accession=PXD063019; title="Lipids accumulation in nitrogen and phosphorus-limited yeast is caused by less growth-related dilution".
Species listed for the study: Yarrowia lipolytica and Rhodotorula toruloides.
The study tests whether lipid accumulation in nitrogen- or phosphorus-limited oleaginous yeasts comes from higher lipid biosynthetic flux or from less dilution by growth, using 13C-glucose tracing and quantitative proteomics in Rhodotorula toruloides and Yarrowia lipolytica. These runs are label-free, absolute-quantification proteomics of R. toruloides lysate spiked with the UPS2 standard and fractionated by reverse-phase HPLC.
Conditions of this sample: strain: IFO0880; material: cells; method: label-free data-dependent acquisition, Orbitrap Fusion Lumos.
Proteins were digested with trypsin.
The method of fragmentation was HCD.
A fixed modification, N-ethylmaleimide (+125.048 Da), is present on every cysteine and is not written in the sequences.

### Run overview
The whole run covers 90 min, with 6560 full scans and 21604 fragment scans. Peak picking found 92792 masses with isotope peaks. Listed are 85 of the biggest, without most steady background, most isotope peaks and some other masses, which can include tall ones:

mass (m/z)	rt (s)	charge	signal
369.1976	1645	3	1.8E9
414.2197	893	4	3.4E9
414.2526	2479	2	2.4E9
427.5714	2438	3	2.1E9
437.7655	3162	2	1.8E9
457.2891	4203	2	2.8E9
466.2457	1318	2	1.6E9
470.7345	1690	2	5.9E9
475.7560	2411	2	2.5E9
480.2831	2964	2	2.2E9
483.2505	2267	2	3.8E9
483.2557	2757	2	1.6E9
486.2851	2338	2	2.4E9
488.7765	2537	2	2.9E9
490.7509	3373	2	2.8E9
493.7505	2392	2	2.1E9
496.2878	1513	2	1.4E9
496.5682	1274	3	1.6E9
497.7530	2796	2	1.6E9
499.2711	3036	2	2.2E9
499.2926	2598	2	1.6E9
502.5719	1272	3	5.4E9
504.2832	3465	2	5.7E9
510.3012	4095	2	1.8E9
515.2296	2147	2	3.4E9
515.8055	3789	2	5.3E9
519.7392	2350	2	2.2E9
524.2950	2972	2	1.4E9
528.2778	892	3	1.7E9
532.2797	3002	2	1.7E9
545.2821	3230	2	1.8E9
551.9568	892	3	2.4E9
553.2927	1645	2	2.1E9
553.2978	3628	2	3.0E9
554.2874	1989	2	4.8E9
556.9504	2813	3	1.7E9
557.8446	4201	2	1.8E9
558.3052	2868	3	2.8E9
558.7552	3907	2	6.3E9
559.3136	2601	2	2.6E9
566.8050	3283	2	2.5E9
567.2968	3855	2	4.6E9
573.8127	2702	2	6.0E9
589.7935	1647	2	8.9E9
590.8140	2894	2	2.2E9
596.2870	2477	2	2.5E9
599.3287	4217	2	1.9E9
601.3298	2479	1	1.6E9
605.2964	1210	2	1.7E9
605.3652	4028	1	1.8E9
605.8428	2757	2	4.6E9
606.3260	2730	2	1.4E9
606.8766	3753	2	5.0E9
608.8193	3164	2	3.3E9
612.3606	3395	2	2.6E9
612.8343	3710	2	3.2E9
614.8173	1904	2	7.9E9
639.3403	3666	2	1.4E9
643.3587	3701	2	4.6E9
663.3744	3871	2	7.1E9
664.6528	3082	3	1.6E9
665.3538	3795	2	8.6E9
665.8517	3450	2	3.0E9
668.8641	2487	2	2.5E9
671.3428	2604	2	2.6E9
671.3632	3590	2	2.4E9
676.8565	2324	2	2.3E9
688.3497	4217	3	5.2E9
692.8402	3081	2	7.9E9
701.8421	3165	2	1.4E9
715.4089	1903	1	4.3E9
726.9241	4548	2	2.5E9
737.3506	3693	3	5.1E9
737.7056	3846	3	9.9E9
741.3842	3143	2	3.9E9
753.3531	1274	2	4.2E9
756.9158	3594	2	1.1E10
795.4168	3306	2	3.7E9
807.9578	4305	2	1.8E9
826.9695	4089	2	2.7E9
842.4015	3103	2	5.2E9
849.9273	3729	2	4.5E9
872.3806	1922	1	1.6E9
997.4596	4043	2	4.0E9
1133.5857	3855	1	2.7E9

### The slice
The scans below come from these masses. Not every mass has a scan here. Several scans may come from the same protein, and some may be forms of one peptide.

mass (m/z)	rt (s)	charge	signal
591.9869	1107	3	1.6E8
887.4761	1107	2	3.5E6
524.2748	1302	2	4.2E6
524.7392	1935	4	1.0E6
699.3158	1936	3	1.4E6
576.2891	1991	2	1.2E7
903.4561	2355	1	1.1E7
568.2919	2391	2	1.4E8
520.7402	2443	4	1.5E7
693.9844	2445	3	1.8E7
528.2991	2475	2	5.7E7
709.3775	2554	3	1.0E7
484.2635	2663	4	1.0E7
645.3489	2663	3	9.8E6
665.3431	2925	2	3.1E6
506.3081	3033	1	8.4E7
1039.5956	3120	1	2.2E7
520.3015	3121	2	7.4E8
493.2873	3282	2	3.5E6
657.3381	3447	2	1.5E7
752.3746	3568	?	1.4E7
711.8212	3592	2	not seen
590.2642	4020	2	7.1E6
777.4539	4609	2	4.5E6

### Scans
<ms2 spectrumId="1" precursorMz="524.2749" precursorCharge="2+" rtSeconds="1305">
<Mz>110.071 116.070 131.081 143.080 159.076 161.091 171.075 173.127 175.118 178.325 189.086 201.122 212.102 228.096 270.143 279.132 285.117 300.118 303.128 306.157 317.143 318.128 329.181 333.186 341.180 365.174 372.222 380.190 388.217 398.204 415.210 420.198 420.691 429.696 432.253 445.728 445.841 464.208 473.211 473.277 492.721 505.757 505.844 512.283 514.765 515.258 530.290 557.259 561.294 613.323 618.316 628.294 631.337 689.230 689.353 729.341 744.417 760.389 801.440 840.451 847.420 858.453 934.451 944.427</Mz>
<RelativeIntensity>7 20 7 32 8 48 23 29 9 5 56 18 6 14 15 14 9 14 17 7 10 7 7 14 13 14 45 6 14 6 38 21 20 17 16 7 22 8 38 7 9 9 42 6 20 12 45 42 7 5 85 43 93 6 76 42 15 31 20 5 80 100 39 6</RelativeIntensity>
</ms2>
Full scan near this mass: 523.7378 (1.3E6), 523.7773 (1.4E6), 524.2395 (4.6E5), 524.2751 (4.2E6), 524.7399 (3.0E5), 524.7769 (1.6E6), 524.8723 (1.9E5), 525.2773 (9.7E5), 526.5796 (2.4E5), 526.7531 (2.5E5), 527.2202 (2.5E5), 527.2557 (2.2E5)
Assignments: y1+ +R 175.118, y3+ +GT 333.186, y4+ +V 432.253, y5+ +E 561.294, y6+ +G 618.316, y7+ +A 689.353, y8+ +A 760.389, y9+ +S 847.420, y10+ +S 934.451, b2+ +LS 201.122, y9-H2O++ 415.210, b3-H2O+ 270.143, b4-H2O+ 341.180, a2+ 173.127, internal-SSAA 317.143
Proposed peptide: LSSAAGEVGTR
Reliability: very high
Protein: RHTO0S16e02300g1_1 (RHTO0S_16e02300g, A0A061BDU4)

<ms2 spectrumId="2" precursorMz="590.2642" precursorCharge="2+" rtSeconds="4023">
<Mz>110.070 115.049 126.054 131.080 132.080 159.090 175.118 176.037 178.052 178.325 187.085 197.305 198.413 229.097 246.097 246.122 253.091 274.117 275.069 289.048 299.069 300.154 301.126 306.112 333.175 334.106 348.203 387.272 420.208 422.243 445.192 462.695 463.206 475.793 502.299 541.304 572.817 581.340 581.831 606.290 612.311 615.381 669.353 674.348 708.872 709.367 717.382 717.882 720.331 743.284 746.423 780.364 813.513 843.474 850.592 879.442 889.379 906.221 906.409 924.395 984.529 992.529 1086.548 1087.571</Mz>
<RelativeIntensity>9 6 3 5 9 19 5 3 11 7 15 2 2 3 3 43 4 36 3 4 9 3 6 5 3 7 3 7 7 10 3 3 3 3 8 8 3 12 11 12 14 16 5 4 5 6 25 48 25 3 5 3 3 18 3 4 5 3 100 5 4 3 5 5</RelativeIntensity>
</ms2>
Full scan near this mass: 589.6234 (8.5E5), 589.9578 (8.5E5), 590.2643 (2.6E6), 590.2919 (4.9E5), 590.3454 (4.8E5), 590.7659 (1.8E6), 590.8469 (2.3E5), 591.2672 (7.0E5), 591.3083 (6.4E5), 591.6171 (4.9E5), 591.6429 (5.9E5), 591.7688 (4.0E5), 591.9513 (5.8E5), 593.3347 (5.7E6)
Assignments: y3+ +GEK 333.175, y4+ +S 420.208, y5+ +W 606.290, y6+ +N 720.331, y7+ +W 906.409, b2+ +SW 274.117, y7-NH3+ 889.379, y7-NH3++ 445.192, b5-NH3+ 743.284, a2+ 246.122, internal-WN 301.126, Imm-W 159.090
Proposed peptide: SWWNWSGEK
Reliability: high
Protein: Uncharacterized protein (AAT19DRAFT_15678, A0A2T0A7V7)

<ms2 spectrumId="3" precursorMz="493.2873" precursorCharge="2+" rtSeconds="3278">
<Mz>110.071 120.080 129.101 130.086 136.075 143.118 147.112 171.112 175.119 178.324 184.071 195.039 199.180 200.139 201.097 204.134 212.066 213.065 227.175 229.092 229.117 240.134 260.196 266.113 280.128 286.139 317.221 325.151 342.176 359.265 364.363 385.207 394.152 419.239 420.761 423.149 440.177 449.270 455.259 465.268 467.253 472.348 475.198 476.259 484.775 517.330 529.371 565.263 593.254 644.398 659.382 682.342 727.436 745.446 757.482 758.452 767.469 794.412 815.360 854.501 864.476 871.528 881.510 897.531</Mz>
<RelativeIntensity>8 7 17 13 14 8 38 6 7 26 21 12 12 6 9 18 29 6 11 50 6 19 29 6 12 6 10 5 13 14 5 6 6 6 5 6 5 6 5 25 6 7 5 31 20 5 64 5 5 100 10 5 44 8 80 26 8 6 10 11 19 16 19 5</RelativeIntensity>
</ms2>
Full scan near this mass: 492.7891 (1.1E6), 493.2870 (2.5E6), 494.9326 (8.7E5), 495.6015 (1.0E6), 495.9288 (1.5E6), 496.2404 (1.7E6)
Assignments: y1+ +K 147.112, y2+ +L 260.196, y3+ +V 359.265, y4+ +L 472.348, y5+ +G 529.371, y6+ +N(deam) 644.398, y7+ +L 757.482, y8+ +N 871.528, b2+ +NN 229.092, b3+ +L 342.176, y1-H2O+ 129.101, y1-NH3+ 130.086, y8-NH3+ 854.501, b2-NH3+ 212.066, b3-NH3+ 325.151, b4-NH3+ 440.177, a2+ 201.097, parent-NH3++ 484.775, internal-GL-CO 143.118, internal-GL 171.112, internal-LN(deam) 229.117, internal-LN(deam)G 286.139, internal-N(deam)GLV 385.207
Proposed peptide: NNLN(deam)GLVLK
Reliability: very high
Protein: Phenylalanine--tRNA ligase, mitochondrial (FGENESH: predicted gene_3.572, A0A0K3CCH3)

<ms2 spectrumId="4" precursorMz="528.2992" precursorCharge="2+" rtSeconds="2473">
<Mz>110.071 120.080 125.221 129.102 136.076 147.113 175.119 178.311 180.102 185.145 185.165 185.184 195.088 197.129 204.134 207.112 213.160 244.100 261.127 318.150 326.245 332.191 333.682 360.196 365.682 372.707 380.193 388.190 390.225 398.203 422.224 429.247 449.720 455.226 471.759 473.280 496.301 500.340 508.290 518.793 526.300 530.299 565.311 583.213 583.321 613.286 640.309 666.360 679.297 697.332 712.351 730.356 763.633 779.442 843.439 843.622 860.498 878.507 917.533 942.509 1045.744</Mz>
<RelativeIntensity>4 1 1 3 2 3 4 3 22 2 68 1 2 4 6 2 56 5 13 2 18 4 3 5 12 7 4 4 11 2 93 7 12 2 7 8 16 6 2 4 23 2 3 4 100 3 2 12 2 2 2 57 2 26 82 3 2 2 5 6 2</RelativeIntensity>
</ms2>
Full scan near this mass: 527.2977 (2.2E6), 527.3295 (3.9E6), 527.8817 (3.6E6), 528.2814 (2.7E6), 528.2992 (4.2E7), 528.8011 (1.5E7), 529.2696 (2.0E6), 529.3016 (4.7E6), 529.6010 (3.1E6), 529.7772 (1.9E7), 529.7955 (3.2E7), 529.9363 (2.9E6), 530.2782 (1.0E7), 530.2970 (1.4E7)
Assignments: y1+ +K 147.113, y2+ +G 204.134, y4+ +GA 332.191, y5+ +P 429.247, y6+ +P 526.300, y7+ +G 583.321, y8+ +M(ox) 730.356, y8++ 365.682, y9+ +L 843.439, y9++ 422.224, y10+ +V 942.509, y10++ 471.759, b2+ +LV 213.160, b3+ +L 326.245, b4+ +M(ox) 473.280, b5+ +G 530.299, y1-H2O+ 129.102, y8-CH4SO+ 666.360, y8-CH4SO++ 333.682, y9-CH4SO+ 779.442, y9-CH4SO++ 390.225, y10-CH4SO+ 878.507, a2+ 185.165, parent-CH4SO++ 496.301, internal-LM(ox) 261.127, internal-LM(ox)G 318.150, internal-VLM(ox) 360.196, internal-PPGAG 380.193
Proposed peptide: LVLM(ox)GPPGAGK
Reliability: very high
Protein: Adenylate kinase (FGENESH: predicted gene_7.363, A0A0K3CHK1)

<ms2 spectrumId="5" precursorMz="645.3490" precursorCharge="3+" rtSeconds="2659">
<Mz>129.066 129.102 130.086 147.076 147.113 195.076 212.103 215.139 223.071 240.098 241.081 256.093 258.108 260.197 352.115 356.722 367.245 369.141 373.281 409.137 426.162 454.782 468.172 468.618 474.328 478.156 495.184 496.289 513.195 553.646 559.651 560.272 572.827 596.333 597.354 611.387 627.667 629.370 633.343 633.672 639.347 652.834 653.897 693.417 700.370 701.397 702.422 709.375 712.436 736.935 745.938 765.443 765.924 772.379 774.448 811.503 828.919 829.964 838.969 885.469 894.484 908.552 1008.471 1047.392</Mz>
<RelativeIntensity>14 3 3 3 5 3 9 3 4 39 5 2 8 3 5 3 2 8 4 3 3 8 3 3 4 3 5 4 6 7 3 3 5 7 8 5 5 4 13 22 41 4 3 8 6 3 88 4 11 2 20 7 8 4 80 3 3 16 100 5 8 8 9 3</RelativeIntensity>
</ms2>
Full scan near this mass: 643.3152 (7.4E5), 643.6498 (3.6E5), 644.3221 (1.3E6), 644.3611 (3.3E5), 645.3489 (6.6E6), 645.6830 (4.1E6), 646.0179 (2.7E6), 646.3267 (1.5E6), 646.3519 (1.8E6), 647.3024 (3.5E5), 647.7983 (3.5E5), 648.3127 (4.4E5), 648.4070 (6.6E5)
Assignments: y1+ +K 147.113, y2+ +L 260.197, y3+ +L 373.281, y4+ +T 474.328, y5+ +H 611.387, y6+ +T 712.436, y6++ 356.722, y7+ +V 811.503, y8+ +P 908.552, y8++ 454.782, y10++ +RE 597.354, y11++ +I 653.897, y12++ +P 702.422, y13++ +S 745.938, y14++ +G 774.448, y15++ +E 838.969, y15+++ 559.651, b2+ +EQ 258.108, y1-H2O+ 129.102, y1-NH3+ 130.086, y12-H2O++ 693.417, y13-H2O++ 736.935, y14-H2O++ 765.443, y15-H2O++ 829.964, b2-H2O+ 240.098, b2-NH3+ 241.081, b3-H2O+ 369.141, b4-H2O+ 426.162, b5-H2O+ 513.195, b9-H2O+ 1008.471, b14-H2O++ 772.379, b15-H2O++ 828.919, b16-H2O++ 885.469, parent-H2O+++ 639.347, internal-TL 215.139, internal-PIR 367.245, internal-PIRE 496.289
Proposed peptide: EQEGSPIREPVTHTLLK
Reliability: very high
Protein: linoleate 8R-lipoxygenase (FGENESH: predicted gene_11.116, A0A0K3CJB8)

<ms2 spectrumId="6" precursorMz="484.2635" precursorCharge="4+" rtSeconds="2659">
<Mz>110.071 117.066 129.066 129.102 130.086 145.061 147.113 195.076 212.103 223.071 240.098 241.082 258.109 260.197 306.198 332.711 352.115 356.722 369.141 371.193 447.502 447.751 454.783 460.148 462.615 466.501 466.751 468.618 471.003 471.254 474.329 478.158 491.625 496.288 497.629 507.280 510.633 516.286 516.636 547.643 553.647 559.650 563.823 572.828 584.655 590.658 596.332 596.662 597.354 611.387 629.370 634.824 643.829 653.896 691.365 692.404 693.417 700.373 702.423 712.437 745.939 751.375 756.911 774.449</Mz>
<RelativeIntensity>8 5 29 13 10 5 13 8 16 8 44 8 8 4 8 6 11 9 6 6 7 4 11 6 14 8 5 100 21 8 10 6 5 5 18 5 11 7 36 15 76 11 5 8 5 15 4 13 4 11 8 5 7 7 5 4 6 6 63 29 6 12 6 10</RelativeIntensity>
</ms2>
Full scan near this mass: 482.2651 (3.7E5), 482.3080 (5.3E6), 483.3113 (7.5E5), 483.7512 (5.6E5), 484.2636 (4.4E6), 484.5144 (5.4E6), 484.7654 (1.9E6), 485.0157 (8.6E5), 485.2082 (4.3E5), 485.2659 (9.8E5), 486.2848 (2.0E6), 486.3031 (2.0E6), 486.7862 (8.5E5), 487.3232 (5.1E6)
The same neutral mass as scan 5, in a different charge state and at about the same time. Recurring here: scan 5's y6++, y8++, y10++, y11++, y12++, y13++, y14++ and y15+++.
Assignments: y1+ +K 147.113, y2+ +L 260.197, y4+ +TL 474.329, y5+ +H 611.387, y5++ 306.198, y6+ +T 712.437, y6++ 356.722, y8++ +PV 454.783, y10++ +RE 597.354, y11++ +I 653.896, y12++ +P 702.423, y12+++ 468.618, y13++ +S 745.939, y13+++ 497.629, y14++ +G 774.449, y14+++ 516.636, y15+++ +E 559.650, b2+ +EQ 258.109, y1-H2O+ 129.102, y1-NH3+ 130.086, y12-H2O++ 693.417, b2-H2O+ 240.098, b2-NH3+ 241.082, b3-H2O+ 369.141, internal-GS-CO 117.066, internal-GS 145.061, internal-PIRE 496.288, Imm-H 110.071
Proposed peptide: EQEGSPIREPVTHTLLK
Reliability: very high
Protein: linoleate 8R-lipoxygenase (FGENESH: predicted gene_11.116, A0A0K3CJB8)

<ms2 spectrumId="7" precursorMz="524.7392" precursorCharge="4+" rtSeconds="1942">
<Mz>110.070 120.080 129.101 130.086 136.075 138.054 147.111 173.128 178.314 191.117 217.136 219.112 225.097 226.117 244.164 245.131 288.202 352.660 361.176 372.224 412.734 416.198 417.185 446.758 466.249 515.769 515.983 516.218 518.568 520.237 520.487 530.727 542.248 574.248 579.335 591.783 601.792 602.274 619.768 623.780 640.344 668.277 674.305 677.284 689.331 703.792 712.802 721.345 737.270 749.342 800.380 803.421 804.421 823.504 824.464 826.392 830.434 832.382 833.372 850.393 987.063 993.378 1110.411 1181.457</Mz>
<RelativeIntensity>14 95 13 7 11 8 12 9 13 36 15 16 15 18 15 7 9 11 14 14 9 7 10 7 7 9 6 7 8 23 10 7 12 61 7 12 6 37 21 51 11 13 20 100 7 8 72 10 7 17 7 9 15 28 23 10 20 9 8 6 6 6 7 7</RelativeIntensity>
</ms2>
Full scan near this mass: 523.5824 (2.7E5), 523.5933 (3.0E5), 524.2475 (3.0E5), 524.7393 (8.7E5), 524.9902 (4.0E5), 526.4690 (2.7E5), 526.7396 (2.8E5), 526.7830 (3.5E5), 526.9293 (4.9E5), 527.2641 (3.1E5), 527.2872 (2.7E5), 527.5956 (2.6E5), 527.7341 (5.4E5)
Assignments: y1+ +K 147.111, y3+ +PQ 372.224, y6+ +GEM 689.331, y7+ +H 826.392, y9++ +SM(ox) 530.727, y10++ +S 574.248, y11++ +V 623.780, y12++ +T 674.305, b3+ +MRE 417.185, b5+ +AN 602.274, b6+ +F 749.342, b7+ +T 850.393, y1-H2O+ 129.101, y1-NH3+ 130.086, y10-CH4SO++ 542.248, y11-CH4SO++ 591.783, b7-H2O+ 832.382, b7-NH3+ 833.372, a6+ 721.345, parent-H2O++++ 520.237, parent-NH3++++ 520.487, Imm-H 110.070, Imm-F 120.080
Proposed peptide: MREANFTVSSM(ox)HGEMPQK
Reliability: very high
Protein: RNA helicase (RHTO0S_07e08218g, A0A061B629)

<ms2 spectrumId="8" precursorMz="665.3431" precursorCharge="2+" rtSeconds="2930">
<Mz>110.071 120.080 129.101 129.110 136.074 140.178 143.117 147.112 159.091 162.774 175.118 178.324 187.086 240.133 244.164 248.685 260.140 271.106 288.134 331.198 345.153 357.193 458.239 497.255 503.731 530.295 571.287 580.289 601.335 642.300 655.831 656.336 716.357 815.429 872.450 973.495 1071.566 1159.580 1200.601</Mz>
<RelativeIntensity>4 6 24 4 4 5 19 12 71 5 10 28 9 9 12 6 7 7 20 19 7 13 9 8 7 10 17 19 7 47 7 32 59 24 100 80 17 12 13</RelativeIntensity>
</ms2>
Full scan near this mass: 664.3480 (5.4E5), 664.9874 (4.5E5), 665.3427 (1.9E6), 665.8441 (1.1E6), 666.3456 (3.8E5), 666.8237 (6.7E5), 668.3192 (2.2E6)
Assignments: y1+ +K 147.112, y2+ +P 244.164, y3+ +S 331.198, y5+ +AQ 530.295, y6+ +A 601.335, y7+ +D 716.357, y8+ +V 815.429, y9+ +G 872.450, y10+ +T 973.495, y11+ +W 1159.580, y11++ 580.289, b3+ +GIW 357.193, b4+ +T 458.239, y1-H2O+ 129.101, y11-H2O++ 571.287, b5-H2O+ 497.255, a2+ 143.117, parent-H2O++ 656.336, internal-WT-CO 260.140, internal-WT 288.134, internal-WTG 345.153, Imm-W 159.091
Proposed peptide: GIWTGVDAAQSPK
Reliability: very high
Protein: Adenylate kinase (FGENESH: predicted gene_7.363, A0A0K3CHK1)

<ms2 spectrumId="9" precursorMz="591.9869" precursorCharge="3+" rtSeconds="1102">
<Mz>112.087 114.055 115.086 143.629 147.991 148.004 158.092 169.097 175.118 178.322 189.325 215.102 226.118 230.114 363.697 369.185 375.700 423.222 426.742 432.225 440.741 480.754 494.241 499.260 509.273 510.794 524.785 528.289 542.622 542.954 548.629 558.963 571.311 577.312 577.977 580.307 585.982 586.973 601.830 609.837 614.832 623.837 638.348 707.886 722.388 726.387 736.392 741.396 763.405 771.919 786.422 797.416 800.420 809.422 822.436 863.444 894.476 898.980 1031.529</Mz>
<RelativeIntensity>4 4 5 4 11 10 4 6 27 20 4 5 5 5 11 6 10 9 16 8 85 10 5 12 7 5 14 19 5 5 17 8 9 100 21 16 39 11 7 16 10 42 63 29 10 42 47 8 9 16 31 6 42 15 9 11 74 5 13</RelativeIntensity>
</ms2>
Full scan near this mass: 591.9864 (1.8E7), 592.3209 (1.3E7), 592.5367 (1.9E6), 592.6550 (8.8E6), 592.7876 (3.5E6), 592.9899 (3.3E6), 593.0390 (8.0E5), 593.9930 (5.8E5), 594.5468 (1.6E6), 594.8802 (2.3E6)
Assignments: y1+ +R 175.118, y4+ +PQQ 528.289, y6+ +PT 726.387, y6++ 363.697, y7+ +A 797.416, y8+ +P 894.476, y11++ +PQR 638.348, b1+ +(ac)-A 114.055, b2+ +T 215.102, b4+ +QR 499.260, b7++ +PQR 440.741, b9++ +PA 524.785, b11++ +PT 623.837, b13++ +PQ 736.392, b14++ +Q 800.420, y1-NH3+ 158.092, y12-NH3++ 707.886, y13-NH3++ 771.919, y14-NH3++ 822.436, b7-NH3+ 863.444, b7-NH3++ 432.225, b8-NH3++ 480.754, b9-NH3+ 1031.529, b11-H2O++ 614.832, parent-H2O+++ 585.982, internal-PA 169.097, internal-PQ 226.118, internal-TQ 230.114, Imm-R-NH3 112.087
Proposed peptide: (ac)-ATQRPQRPAPTPQQR
Reliability: very high
Protein: linoleate 8R-lipoxygenase (FGENESH: predicted gene_11.116, A0A0K3CJB8)

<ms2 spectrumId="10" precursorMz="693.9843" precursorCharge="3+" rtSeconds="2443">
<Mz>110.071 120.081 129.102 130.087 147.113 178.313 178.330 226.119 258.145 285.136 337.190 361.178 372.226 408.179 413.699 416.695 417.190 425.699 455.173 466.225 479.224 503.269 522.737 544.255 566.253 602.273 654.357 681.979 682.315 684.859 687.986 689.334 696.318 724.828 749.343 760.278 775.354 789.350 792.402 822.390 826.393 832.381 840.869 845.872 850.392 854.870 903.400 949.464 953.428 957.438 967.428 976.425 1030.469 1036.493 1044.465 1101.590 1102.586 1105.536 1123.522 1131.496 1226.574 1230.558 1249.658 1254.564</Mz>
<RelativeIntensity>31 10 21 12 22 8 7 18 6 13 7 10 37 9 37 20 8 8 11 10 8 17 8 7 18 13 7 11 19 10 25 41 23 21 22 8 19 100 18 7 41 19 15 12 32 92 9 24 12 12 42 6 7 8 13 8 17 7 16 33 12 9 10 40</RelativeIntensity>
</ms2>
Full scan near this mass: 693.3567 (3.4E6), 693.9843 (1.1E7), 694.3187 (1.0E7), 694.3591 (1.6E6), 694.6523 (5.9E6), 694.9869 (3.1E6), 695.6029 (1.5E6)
Relative to scan 7, the neutral mass is about 16.00 Da lighter. The peaks in common include scan 7's b3+, b5+, b6+, b7+, y1+, y3+, y6+ and y7+. Shifted by that mass, divided by the ion's charge: that scan's y9++ to 522.737, y10++ to 566.253.
Assignments: y1+ +K 147.113, y3+ +PQ 372.226, y4+ +M 503.269, y6+ +GE 689.334, y7+ +H 826.393, y7++ 413.699, y8+ +M 957.438, y8++ 479.224, y9+ +S 1044.465, y9++ 522.737, y10+ +S 1131.496, y10++ 566.253, y11+ +V 1230.558, y15++ 832.381, b3+ +MRE 417.190, b5+ +AN 602.273, b6+ +F 749.343, b7+ +T 850.392, b7++ 425.699, b8+ +V 949.464, b9+ +S 1036.493, b10+ +S 1123.522, b11+ +M 1254.564, b12++ +H 696.318, b13++ +G 724.828, b14++ +E 789.350, b15++ +M 854.870, b16++ +P 903.400, b17++ +Q 967.428, y1-H2O+ 129.102, y1-NH3+ 130.087, y2-NH3+ 258.145, b7-H2O++ 416.695, b8-H2O++ 466.225, b15-H2O++ 845.872, a11+ 1226.574, parent-H2O+++ 687.986, internal-PQ 226.119, internal-MHGE 455.173, Imm-H 110.071, Imm-F 120.081
Proposed peptide: MREANFTVSSMHGEMPQK
Reliability: very high
Protein: RNA helicase (RHTO0S_07e08218g, A0A061B629)

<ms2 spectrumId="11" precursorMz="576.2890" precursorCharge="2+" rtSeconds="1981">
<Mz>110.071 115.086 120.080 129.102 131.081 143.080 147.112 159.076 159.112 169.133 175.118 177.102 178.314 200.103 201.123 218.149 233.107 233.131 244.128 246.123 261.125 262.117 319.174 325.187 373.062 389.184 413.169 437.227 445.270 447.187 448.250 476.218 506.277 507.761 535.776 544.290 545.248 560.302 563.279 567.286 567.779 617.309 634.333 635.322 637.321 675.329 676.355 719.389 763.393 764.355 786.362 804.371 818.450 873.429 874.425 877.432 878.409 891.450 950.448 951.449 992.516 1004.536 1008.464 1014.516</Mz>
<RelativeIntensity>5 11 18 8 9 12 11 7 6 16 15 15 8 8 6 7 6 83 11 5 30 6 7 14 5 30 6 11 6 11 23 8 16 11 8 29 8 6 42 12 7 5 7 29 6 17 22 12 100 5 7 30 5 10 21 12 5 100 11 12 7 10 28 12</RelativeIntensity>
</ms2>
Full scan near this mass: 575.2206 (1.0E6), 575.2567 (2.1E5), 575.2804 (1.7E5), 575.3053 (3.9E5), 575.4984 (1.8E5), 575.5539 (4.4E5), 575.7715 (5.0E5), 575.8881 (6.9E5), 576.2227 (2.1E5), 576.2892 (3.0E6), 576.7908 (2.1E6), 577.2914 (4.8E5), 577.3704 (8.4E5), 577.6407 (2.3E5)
Assignments: y1+ +R 175.118, y4+ +SSV 448.250, y5+ +D 563.279, y6+ +I 676.355, y7+ +S 763.393, y8+ +Q 891.450, y9+ +L 1004.536, b2+ +M(ox)L 261.125, b3+ +Q 389.184, b4+ +S 476.218, y8-H2O+ 873.429, y8-NH3+ 874.425, y8-H2O++ 437.227, b3-CH4SO+ 325.187, a2+ 233.131, parent-CH4SO++ 544.290, parent-H2O++ 567.286, parent-NH3++ 567.779, internal-SI 201.123
Proposed peptide: M(ox)LQSIDSSVR
Reliability: very high
Protein: RNA helicase (RHTO0S_07e08218g, A0A061B629)

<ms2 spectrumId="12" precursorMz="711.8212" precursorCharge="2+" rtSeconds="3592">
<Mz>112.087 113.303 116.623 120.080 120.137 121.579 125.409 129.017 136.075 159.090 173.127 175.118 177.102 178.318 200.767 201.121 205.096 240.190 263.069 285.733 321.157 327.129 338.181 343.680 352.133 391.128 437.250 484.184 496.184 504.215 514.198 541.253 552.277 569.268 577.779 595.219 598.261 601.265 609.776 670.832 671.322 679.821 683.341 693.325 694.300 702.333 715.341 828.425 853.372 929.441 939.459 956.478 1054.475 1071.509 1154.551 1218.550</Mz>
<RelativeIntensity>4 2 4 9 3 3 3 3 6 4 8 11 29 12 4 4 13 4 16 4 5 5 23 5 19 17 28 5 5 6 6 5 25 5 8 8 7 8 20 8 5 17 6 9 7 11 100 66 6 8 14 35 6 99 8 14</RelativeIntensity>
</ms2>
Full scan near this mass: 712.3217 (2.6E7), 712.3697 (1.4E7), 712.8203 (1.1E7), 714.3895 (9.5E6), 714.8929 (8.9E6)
Assignments: y1+ +R 175.118, y2+ +Y 338.181, y3+ +V 437.250, y4+ +D 552.277, y5+ +Y 715.341, y6+ +I 828.425, y7+ +Q 956.478, y8+ +D 1071.509, y9+ +M(ox) 1218.550, y9++ 609.776, b2+ +GF 205.096, b3+ +M(ox) 352.133, b5+ +DQ 595.219, y2-NH3+ 321.157, y7-NH3+ 939.459, y8-NH3+ 1054.475, y9-CH4SO+ 1154.551, y9-CH4SO++ 577.779, y9-NH3++ 601.265, a2+ 177.102, parent-CH4SO++ 679.821, internal-M(ox)D 263.069, internal-M(ox)DQ 391.128, internal-M(ox)DQI 504.215, Imm-R-NH3 112.087, Imm-F 120.080, Imm-Y 136.075
Proposed peptide: GFM(ox)DQIYDVYR
Reliability: very high
Protein: RNA helicase (RHTO0S_07e08218g, A0A061B629)

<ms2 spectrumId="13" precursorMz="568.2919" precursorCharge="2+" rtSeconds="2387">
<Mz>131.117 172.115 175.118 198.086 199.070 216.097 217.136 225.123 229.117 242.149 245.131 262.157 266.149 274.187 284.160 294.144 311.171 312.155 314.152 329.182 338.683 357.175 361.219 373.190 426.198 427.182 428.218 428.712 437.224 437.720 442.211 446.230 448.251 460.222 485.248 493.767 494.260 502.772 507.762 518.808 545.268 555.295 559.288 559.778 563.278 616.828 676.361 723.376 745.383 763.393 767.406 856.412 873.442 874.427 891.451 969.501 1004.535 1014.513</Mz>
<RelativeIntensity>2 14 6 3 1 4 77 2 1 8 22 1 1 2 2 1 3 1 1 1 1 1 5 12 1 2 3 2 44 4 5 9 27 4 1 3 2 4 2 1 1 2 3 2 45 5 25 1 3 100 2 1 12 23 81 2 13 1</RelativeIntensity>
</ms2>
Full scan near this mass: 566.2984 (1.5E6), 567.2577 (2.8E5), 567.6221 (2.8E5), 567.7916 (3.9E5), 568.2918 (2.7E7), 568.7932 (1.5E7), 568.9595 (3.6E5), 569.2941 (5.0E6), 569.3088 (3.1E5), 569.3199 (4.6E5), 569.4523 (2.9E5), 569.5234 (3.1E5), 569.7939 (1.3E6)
Compared with scan 11, the neutral mass is about 15.99 Da lighter. Recurring here: that scan's y1+, y4+, y5+, y6+, y7+, y8+ and y9+. Moved by the same mass: scan 11's b2+ to 245.131, b3+ to 373.190, b4+ to 460.222.
Assignments: y1+ +R 175.118, y2+ +V 274.187, y3+ +S 361.219, y4+ +S 448.251, y5+ +D 563.278, y6+ +I 676.361, y6++ 338.683, y7+ +S 763.393, y8+ +Q 891.451, y8++ 446.230, y9+ +L 1004.535, y9++ 502.772, b2+ +ML 245.131, b3+ +Q 373.190, b4+ +S 460.222, y5-H2O+ 545.268, y7-H2O+ 745.383, y8-H2O+ 873.442, y8-NH3+ 874.427, y8-H2O++ 437.224, y8-NH3++ 437.720, y9-H2O++ 493.767, y9-NH3++ 494.260, b4-H2O+ 442.211, b5-H2O+ 555.295, a2+ 217.136, parent-H2O++ 559.288, parent-NH3++ 559.778, internal-QS-H2O 198.086, internal-QS 216.097, internal-ID 229.117, internal-LQ 242.149, internal-LQS-H2O 311.171, internal-LQS 329.182
Proposed peptide: MLQSIDSSVR
Reliability: very high
Protein: RNA helicase (RHTO0S_07e08218g, A0A061B629)

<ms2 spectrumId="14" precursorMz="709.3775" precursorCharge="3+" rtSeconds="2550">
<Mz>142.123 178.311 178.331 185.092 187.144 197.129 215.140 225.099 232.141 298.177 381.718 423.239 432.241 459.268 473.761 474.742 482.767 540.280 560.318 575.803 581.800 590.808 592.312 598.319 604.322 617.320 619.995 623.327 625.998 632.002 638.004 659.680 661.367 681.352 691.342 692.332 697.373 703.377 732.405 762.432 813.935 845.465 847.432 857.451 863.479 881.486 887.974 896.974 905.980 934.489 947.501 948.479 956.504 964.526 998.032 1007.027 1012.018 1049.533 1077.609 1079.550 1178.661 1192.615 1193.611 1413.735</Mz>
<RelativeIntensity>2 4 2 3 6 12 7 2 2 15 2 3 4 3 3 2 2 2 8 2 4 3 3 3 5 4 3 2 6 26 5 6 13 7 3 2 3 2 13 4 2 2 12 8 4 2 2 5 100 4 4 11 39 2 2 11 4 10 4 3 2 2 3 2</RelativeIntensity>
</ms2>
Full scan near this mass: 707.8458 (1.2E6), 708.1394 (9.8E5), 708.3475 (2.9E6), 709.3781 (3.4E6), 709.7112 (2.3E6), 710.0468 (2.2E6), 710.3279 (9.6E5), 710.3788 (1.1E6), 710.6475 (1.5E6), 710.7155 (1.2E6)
Assignments: y2+ +GR 232.141, y4+ +NL 459.268, y5+ +T 560.318, y6+ +T 661.367, y7+ +A 732.405, y8+ +D 847.432, y9+ +T 948.479, y9++ 474.742, y10+ +T 1049.533, y12++ +PV 623.327, y14+ +PA 1413.735, y16++ +GR 813.935, y17++ +S 857.451, y18++ +P 905.980, y18+++ 604.322, y19++ +T 956.504, y19+++ 638.004, y20++ +T 1007.027, b2+ +LT 215.140, b9+ 881.486, b11+ +PV 1077.609, b12+ +T 1178.661, y18-H2O++ 896.974, y19-H2O++ 947.501, y20-H2O++ 998.032, b2-H2O+ 197.129, b3-H2O+ 298.177, b9-H2O+ 863.479, b9-H2O++ 432.241, a2+ 187.144, parent-H2O+++ 703.377, internal-PS 185.092
Proposed peptide: LTTPSGRPAPVTTDATTNLGR
Reliability: very high
Protein: Uncharacterized protein (AAT19DRAFT_15678, A0A2T0A7V7)

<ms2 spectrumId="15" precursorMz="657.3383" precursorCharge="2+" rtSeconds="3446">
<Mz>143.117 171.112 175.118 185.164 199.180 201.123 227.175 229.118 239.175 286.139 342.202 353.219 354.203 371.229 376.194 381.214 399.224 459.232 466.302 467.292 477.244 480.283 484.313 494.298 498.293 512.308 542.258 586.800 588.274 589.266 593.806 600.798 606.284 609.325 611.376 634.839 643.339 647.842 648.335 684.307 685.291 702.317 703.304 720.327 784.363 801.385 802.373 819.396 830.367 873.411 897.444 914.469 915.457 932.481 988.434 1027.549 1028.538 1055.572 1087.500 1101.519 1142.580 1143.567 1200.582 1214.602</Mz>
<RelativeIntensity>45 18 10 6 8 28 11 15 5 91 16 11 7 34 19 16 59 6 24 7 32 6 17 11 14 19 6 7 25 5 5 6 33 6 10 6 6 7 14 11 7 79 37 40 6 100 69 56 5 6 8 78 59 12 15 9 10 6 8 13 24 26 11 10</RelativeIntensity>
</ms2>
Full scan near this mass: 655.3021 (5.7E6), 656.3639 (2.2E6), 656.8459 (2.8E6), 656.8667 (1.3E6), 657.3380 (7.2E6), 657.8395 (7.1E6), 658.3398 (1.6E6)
Assignments: -
Proposed peptide: no confident match

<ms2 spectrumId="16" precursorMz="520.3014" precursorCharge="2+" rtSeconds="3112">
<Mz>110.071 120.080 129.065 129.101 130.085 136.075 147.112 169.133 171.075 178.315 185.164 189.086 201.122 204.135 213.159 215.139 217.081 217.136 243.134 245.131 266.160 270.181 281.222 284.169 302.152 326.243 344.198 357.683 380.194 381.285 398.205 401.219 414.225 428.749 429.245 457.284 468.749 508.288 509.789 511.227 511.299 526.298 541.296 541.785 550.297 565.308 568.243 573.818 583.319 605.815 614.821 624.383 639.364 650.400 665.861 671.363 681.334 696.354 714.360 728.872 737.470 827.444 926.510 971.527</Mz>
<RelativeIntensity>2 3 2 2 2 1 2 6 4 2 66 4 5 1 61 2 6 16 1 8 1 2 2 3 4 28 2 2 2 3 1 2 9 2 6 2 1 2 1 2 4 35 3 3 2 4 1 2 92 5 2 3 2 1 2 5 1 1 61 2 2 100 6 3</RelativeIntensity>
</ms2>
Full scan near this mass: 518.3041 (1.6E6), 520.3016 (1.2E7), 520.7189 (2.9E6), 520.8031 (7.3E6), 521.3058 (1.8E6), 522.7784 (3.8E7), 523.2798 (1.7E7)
Compared with scan 4, the neutral mass is about 16.00 Da lighter. Shared peaks include that scan's b2+, b3+, y1+, y2+, y5+, y6+ and y7+. Moved by the same mass, divided by the ion's charge: scan 4's b4+ to 457.284, y8+ to 714.360, y8++ to 357.683, y9+ to 827.444, y9++ to 414.225.
Assignments: y1+ +K 147.112, y2+ +G 204.135, y5+ +PGA 429.245, y6+ +P 526.298, y7+ +G 583.319, y8+ +M 714.360, y8++ 357.683, y9+ +L 827.444, y9++ 414.225, y10+ +V 926.510, b2+ +LV 213.159, b3+ +L 326.243, b4+ +M 457.284, y1-H2O+ 129.101, y1-NH3+ 130.085, a2+ 185.164, parent-H2O++ 511.299, internal-GA 129.065, internal-LM-CO 217.136, internal-LM 245.131, internal-LMG 302.152, internal-VLM 344.198, internal-PPGAG 380.194, internal-VLMG 401.219
Proposed peptide: LVLMGPPGAGK
Reliability: very high
Protein: Adenylate kinase (FGENESH: predicted gene_7.363, A0A0K3CHK1)

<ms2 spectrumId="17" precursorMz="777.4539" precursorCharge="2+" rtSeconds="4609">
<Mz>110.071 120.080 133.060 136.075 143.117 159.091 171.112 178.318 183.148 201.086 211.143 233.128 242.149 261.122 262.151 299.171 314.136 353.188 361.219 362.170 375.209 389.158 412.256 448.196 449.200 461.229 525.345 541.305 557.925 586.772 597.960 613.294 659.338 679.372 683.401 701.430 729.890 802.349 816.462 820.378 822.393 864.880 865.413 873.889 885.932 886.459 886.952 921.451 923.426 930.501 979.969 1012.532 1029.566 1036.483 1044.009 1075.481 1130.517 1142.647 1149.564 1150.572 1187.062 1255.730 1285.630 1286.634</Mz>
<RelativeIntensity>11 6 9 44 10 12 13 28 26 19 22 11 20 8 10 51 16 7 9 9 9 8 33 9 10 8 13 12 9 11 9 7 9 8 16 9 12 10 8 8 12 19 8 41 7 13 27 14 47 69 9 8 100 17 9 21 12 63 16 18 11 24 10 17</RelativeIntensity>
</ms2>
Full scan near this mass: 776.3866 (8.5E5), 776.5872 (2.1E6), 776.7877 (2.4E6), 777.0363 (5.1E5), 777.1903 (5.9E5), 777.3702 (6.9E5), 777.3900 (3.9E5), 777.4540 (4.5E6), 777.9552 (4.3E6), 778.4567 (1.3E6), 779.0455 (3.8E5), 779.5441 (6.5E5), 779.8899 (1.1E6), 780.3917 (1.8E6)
Assignments: y2+ +SR 262.151, y3+ +V 361.219, y6+ +NLL 701.430, y7+ +D 816.462, y8+ +N 930.501, y9+ +V 1029.566, y10+ +L 1142.647, y11+ +L 1255.730, b2+ +AV 171.112, b3+ +Q 299.171, b4+ +L 412.256, y9-NH3+ 1012.532, y12-H2O++ 683.401, a2+ 143.117
Proposed peptide: AVQLLVNDNLLVSR
Reliability: very high
Protein: Adenylate kinase (FGENESH: predicted gene_7.363, A0A0K3CHK1)

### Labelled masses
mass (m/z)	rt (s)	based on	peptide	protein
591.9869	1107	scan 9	(ac)-ATQRPQRPAPTPQQR	linoleate 8R-lipoxygenase (A0A0K3CJB8)
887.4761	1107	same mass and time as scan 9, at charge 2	(ac)-ATQRPQRPAPTPQQR	linoleate 8R-lipoxygenase (A0A0K3CJB8)
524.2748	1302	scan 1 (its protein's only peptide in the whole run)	LSSAAGEVGTR	RHTO0S16e02300g1_1 (A0A061BDU4) (rests on one peptide)
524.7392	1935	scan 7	MREANFTVSSM(ox)HGEMPQK	RNA helicase (A0A061B629)
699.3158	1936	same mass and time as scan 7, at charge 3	MREANFTVSSM(ox)HGEMPQK	RNA helicase (A0A061B629)
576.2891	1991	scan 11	M(ox)LQSIDSSVR	RNA helicase (A0A061B629)
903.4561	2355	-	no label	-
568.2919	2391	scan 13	MLQSIDSSVR	RNA helicase (A0A061B629)
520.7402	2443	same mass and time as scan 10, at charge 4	MREANFTVSSMHGEMPQK	RNA helicase (A0A061B629)
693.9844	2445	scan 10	MREANFTVSSMHGEMPQK	RNA helicase (A0A061B629)
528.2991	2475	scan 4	LVLM(ox)GPPGAGK	Adenylate kinase (A0A0K3CHK1)
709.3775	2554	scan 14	LTTPSGRPAPVTTDATTNLGR	Uncharacterized protein (A0A2T0A7V7)
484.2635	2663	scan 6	EQEGSPIREPVTHTLLK	linoleate 8R-lipoxygenase (A0A0K3CJB8)
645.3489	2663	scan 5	EQEGSPIREPVTHTLLK	linoleate 8R-lipoxygenase (A0A0K3CJB8)
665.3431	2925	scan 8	GIWTGVDAAQSPK	Adenylate kinase (A0A0K3CHK1)
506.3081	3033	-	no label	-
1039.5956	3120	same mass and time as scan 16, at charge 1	LVLMGPPGAGK	Adenylate kinase (A0A0K3CHK1)
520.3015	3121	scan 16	LVLMGPPGAGK	Adenylate kinase (A0A0K3CHK1)
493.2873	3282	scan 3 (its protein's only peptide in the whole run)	NNLN(deam)GLVLK	Phenylalanine--tRNA ligase, mitochondrial (A0A0K3CCH3) (rests on one peptide)
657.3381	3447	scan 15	no label	-
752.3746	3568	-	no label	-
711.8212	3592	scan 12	GFM(ox)DQIYDVYR	RNA helicase (A0A061B629)
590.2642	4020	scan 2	SWWNWSGEK	Uncharacterized protein (A0A2T0A7V7)
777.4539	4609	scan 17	AVQLLVNDNLLVSR	Adenylate kinase (A0A0K3CHK1)

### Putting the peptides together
- Scans 2 and 14: 2 peptides of Uncharacterized protein (AAT19DRAFT_15678, A0A2T0A7V7). These scans cover residues 16-36 and 408-416 of its 449 residues.
- Scans 4, 8, 16 and 17: 3 peptides of Adenylate kinase (FGENESH: predicted gene_7.363, A0A0K3CHK1). These scans cover residues 675-685, 783-796 and 863-875 of its 891 residues.
- Scans 5, 6 and 9: 2 peptides of linoleate 8R-lipoxygenase (FGENESH: predicted gene_11.116, A0A0K3CJB8). These scans cover residues 2-16 and 124-140 of its 1107 residues.
- Scans 7, 10, 11, 12 and 13: 3 peptides of RNA helicase (RHTO0S_07e08218g, A0A061B629). These scans cover residues 81-90, 181-191 and 282-299 of its 396 residues.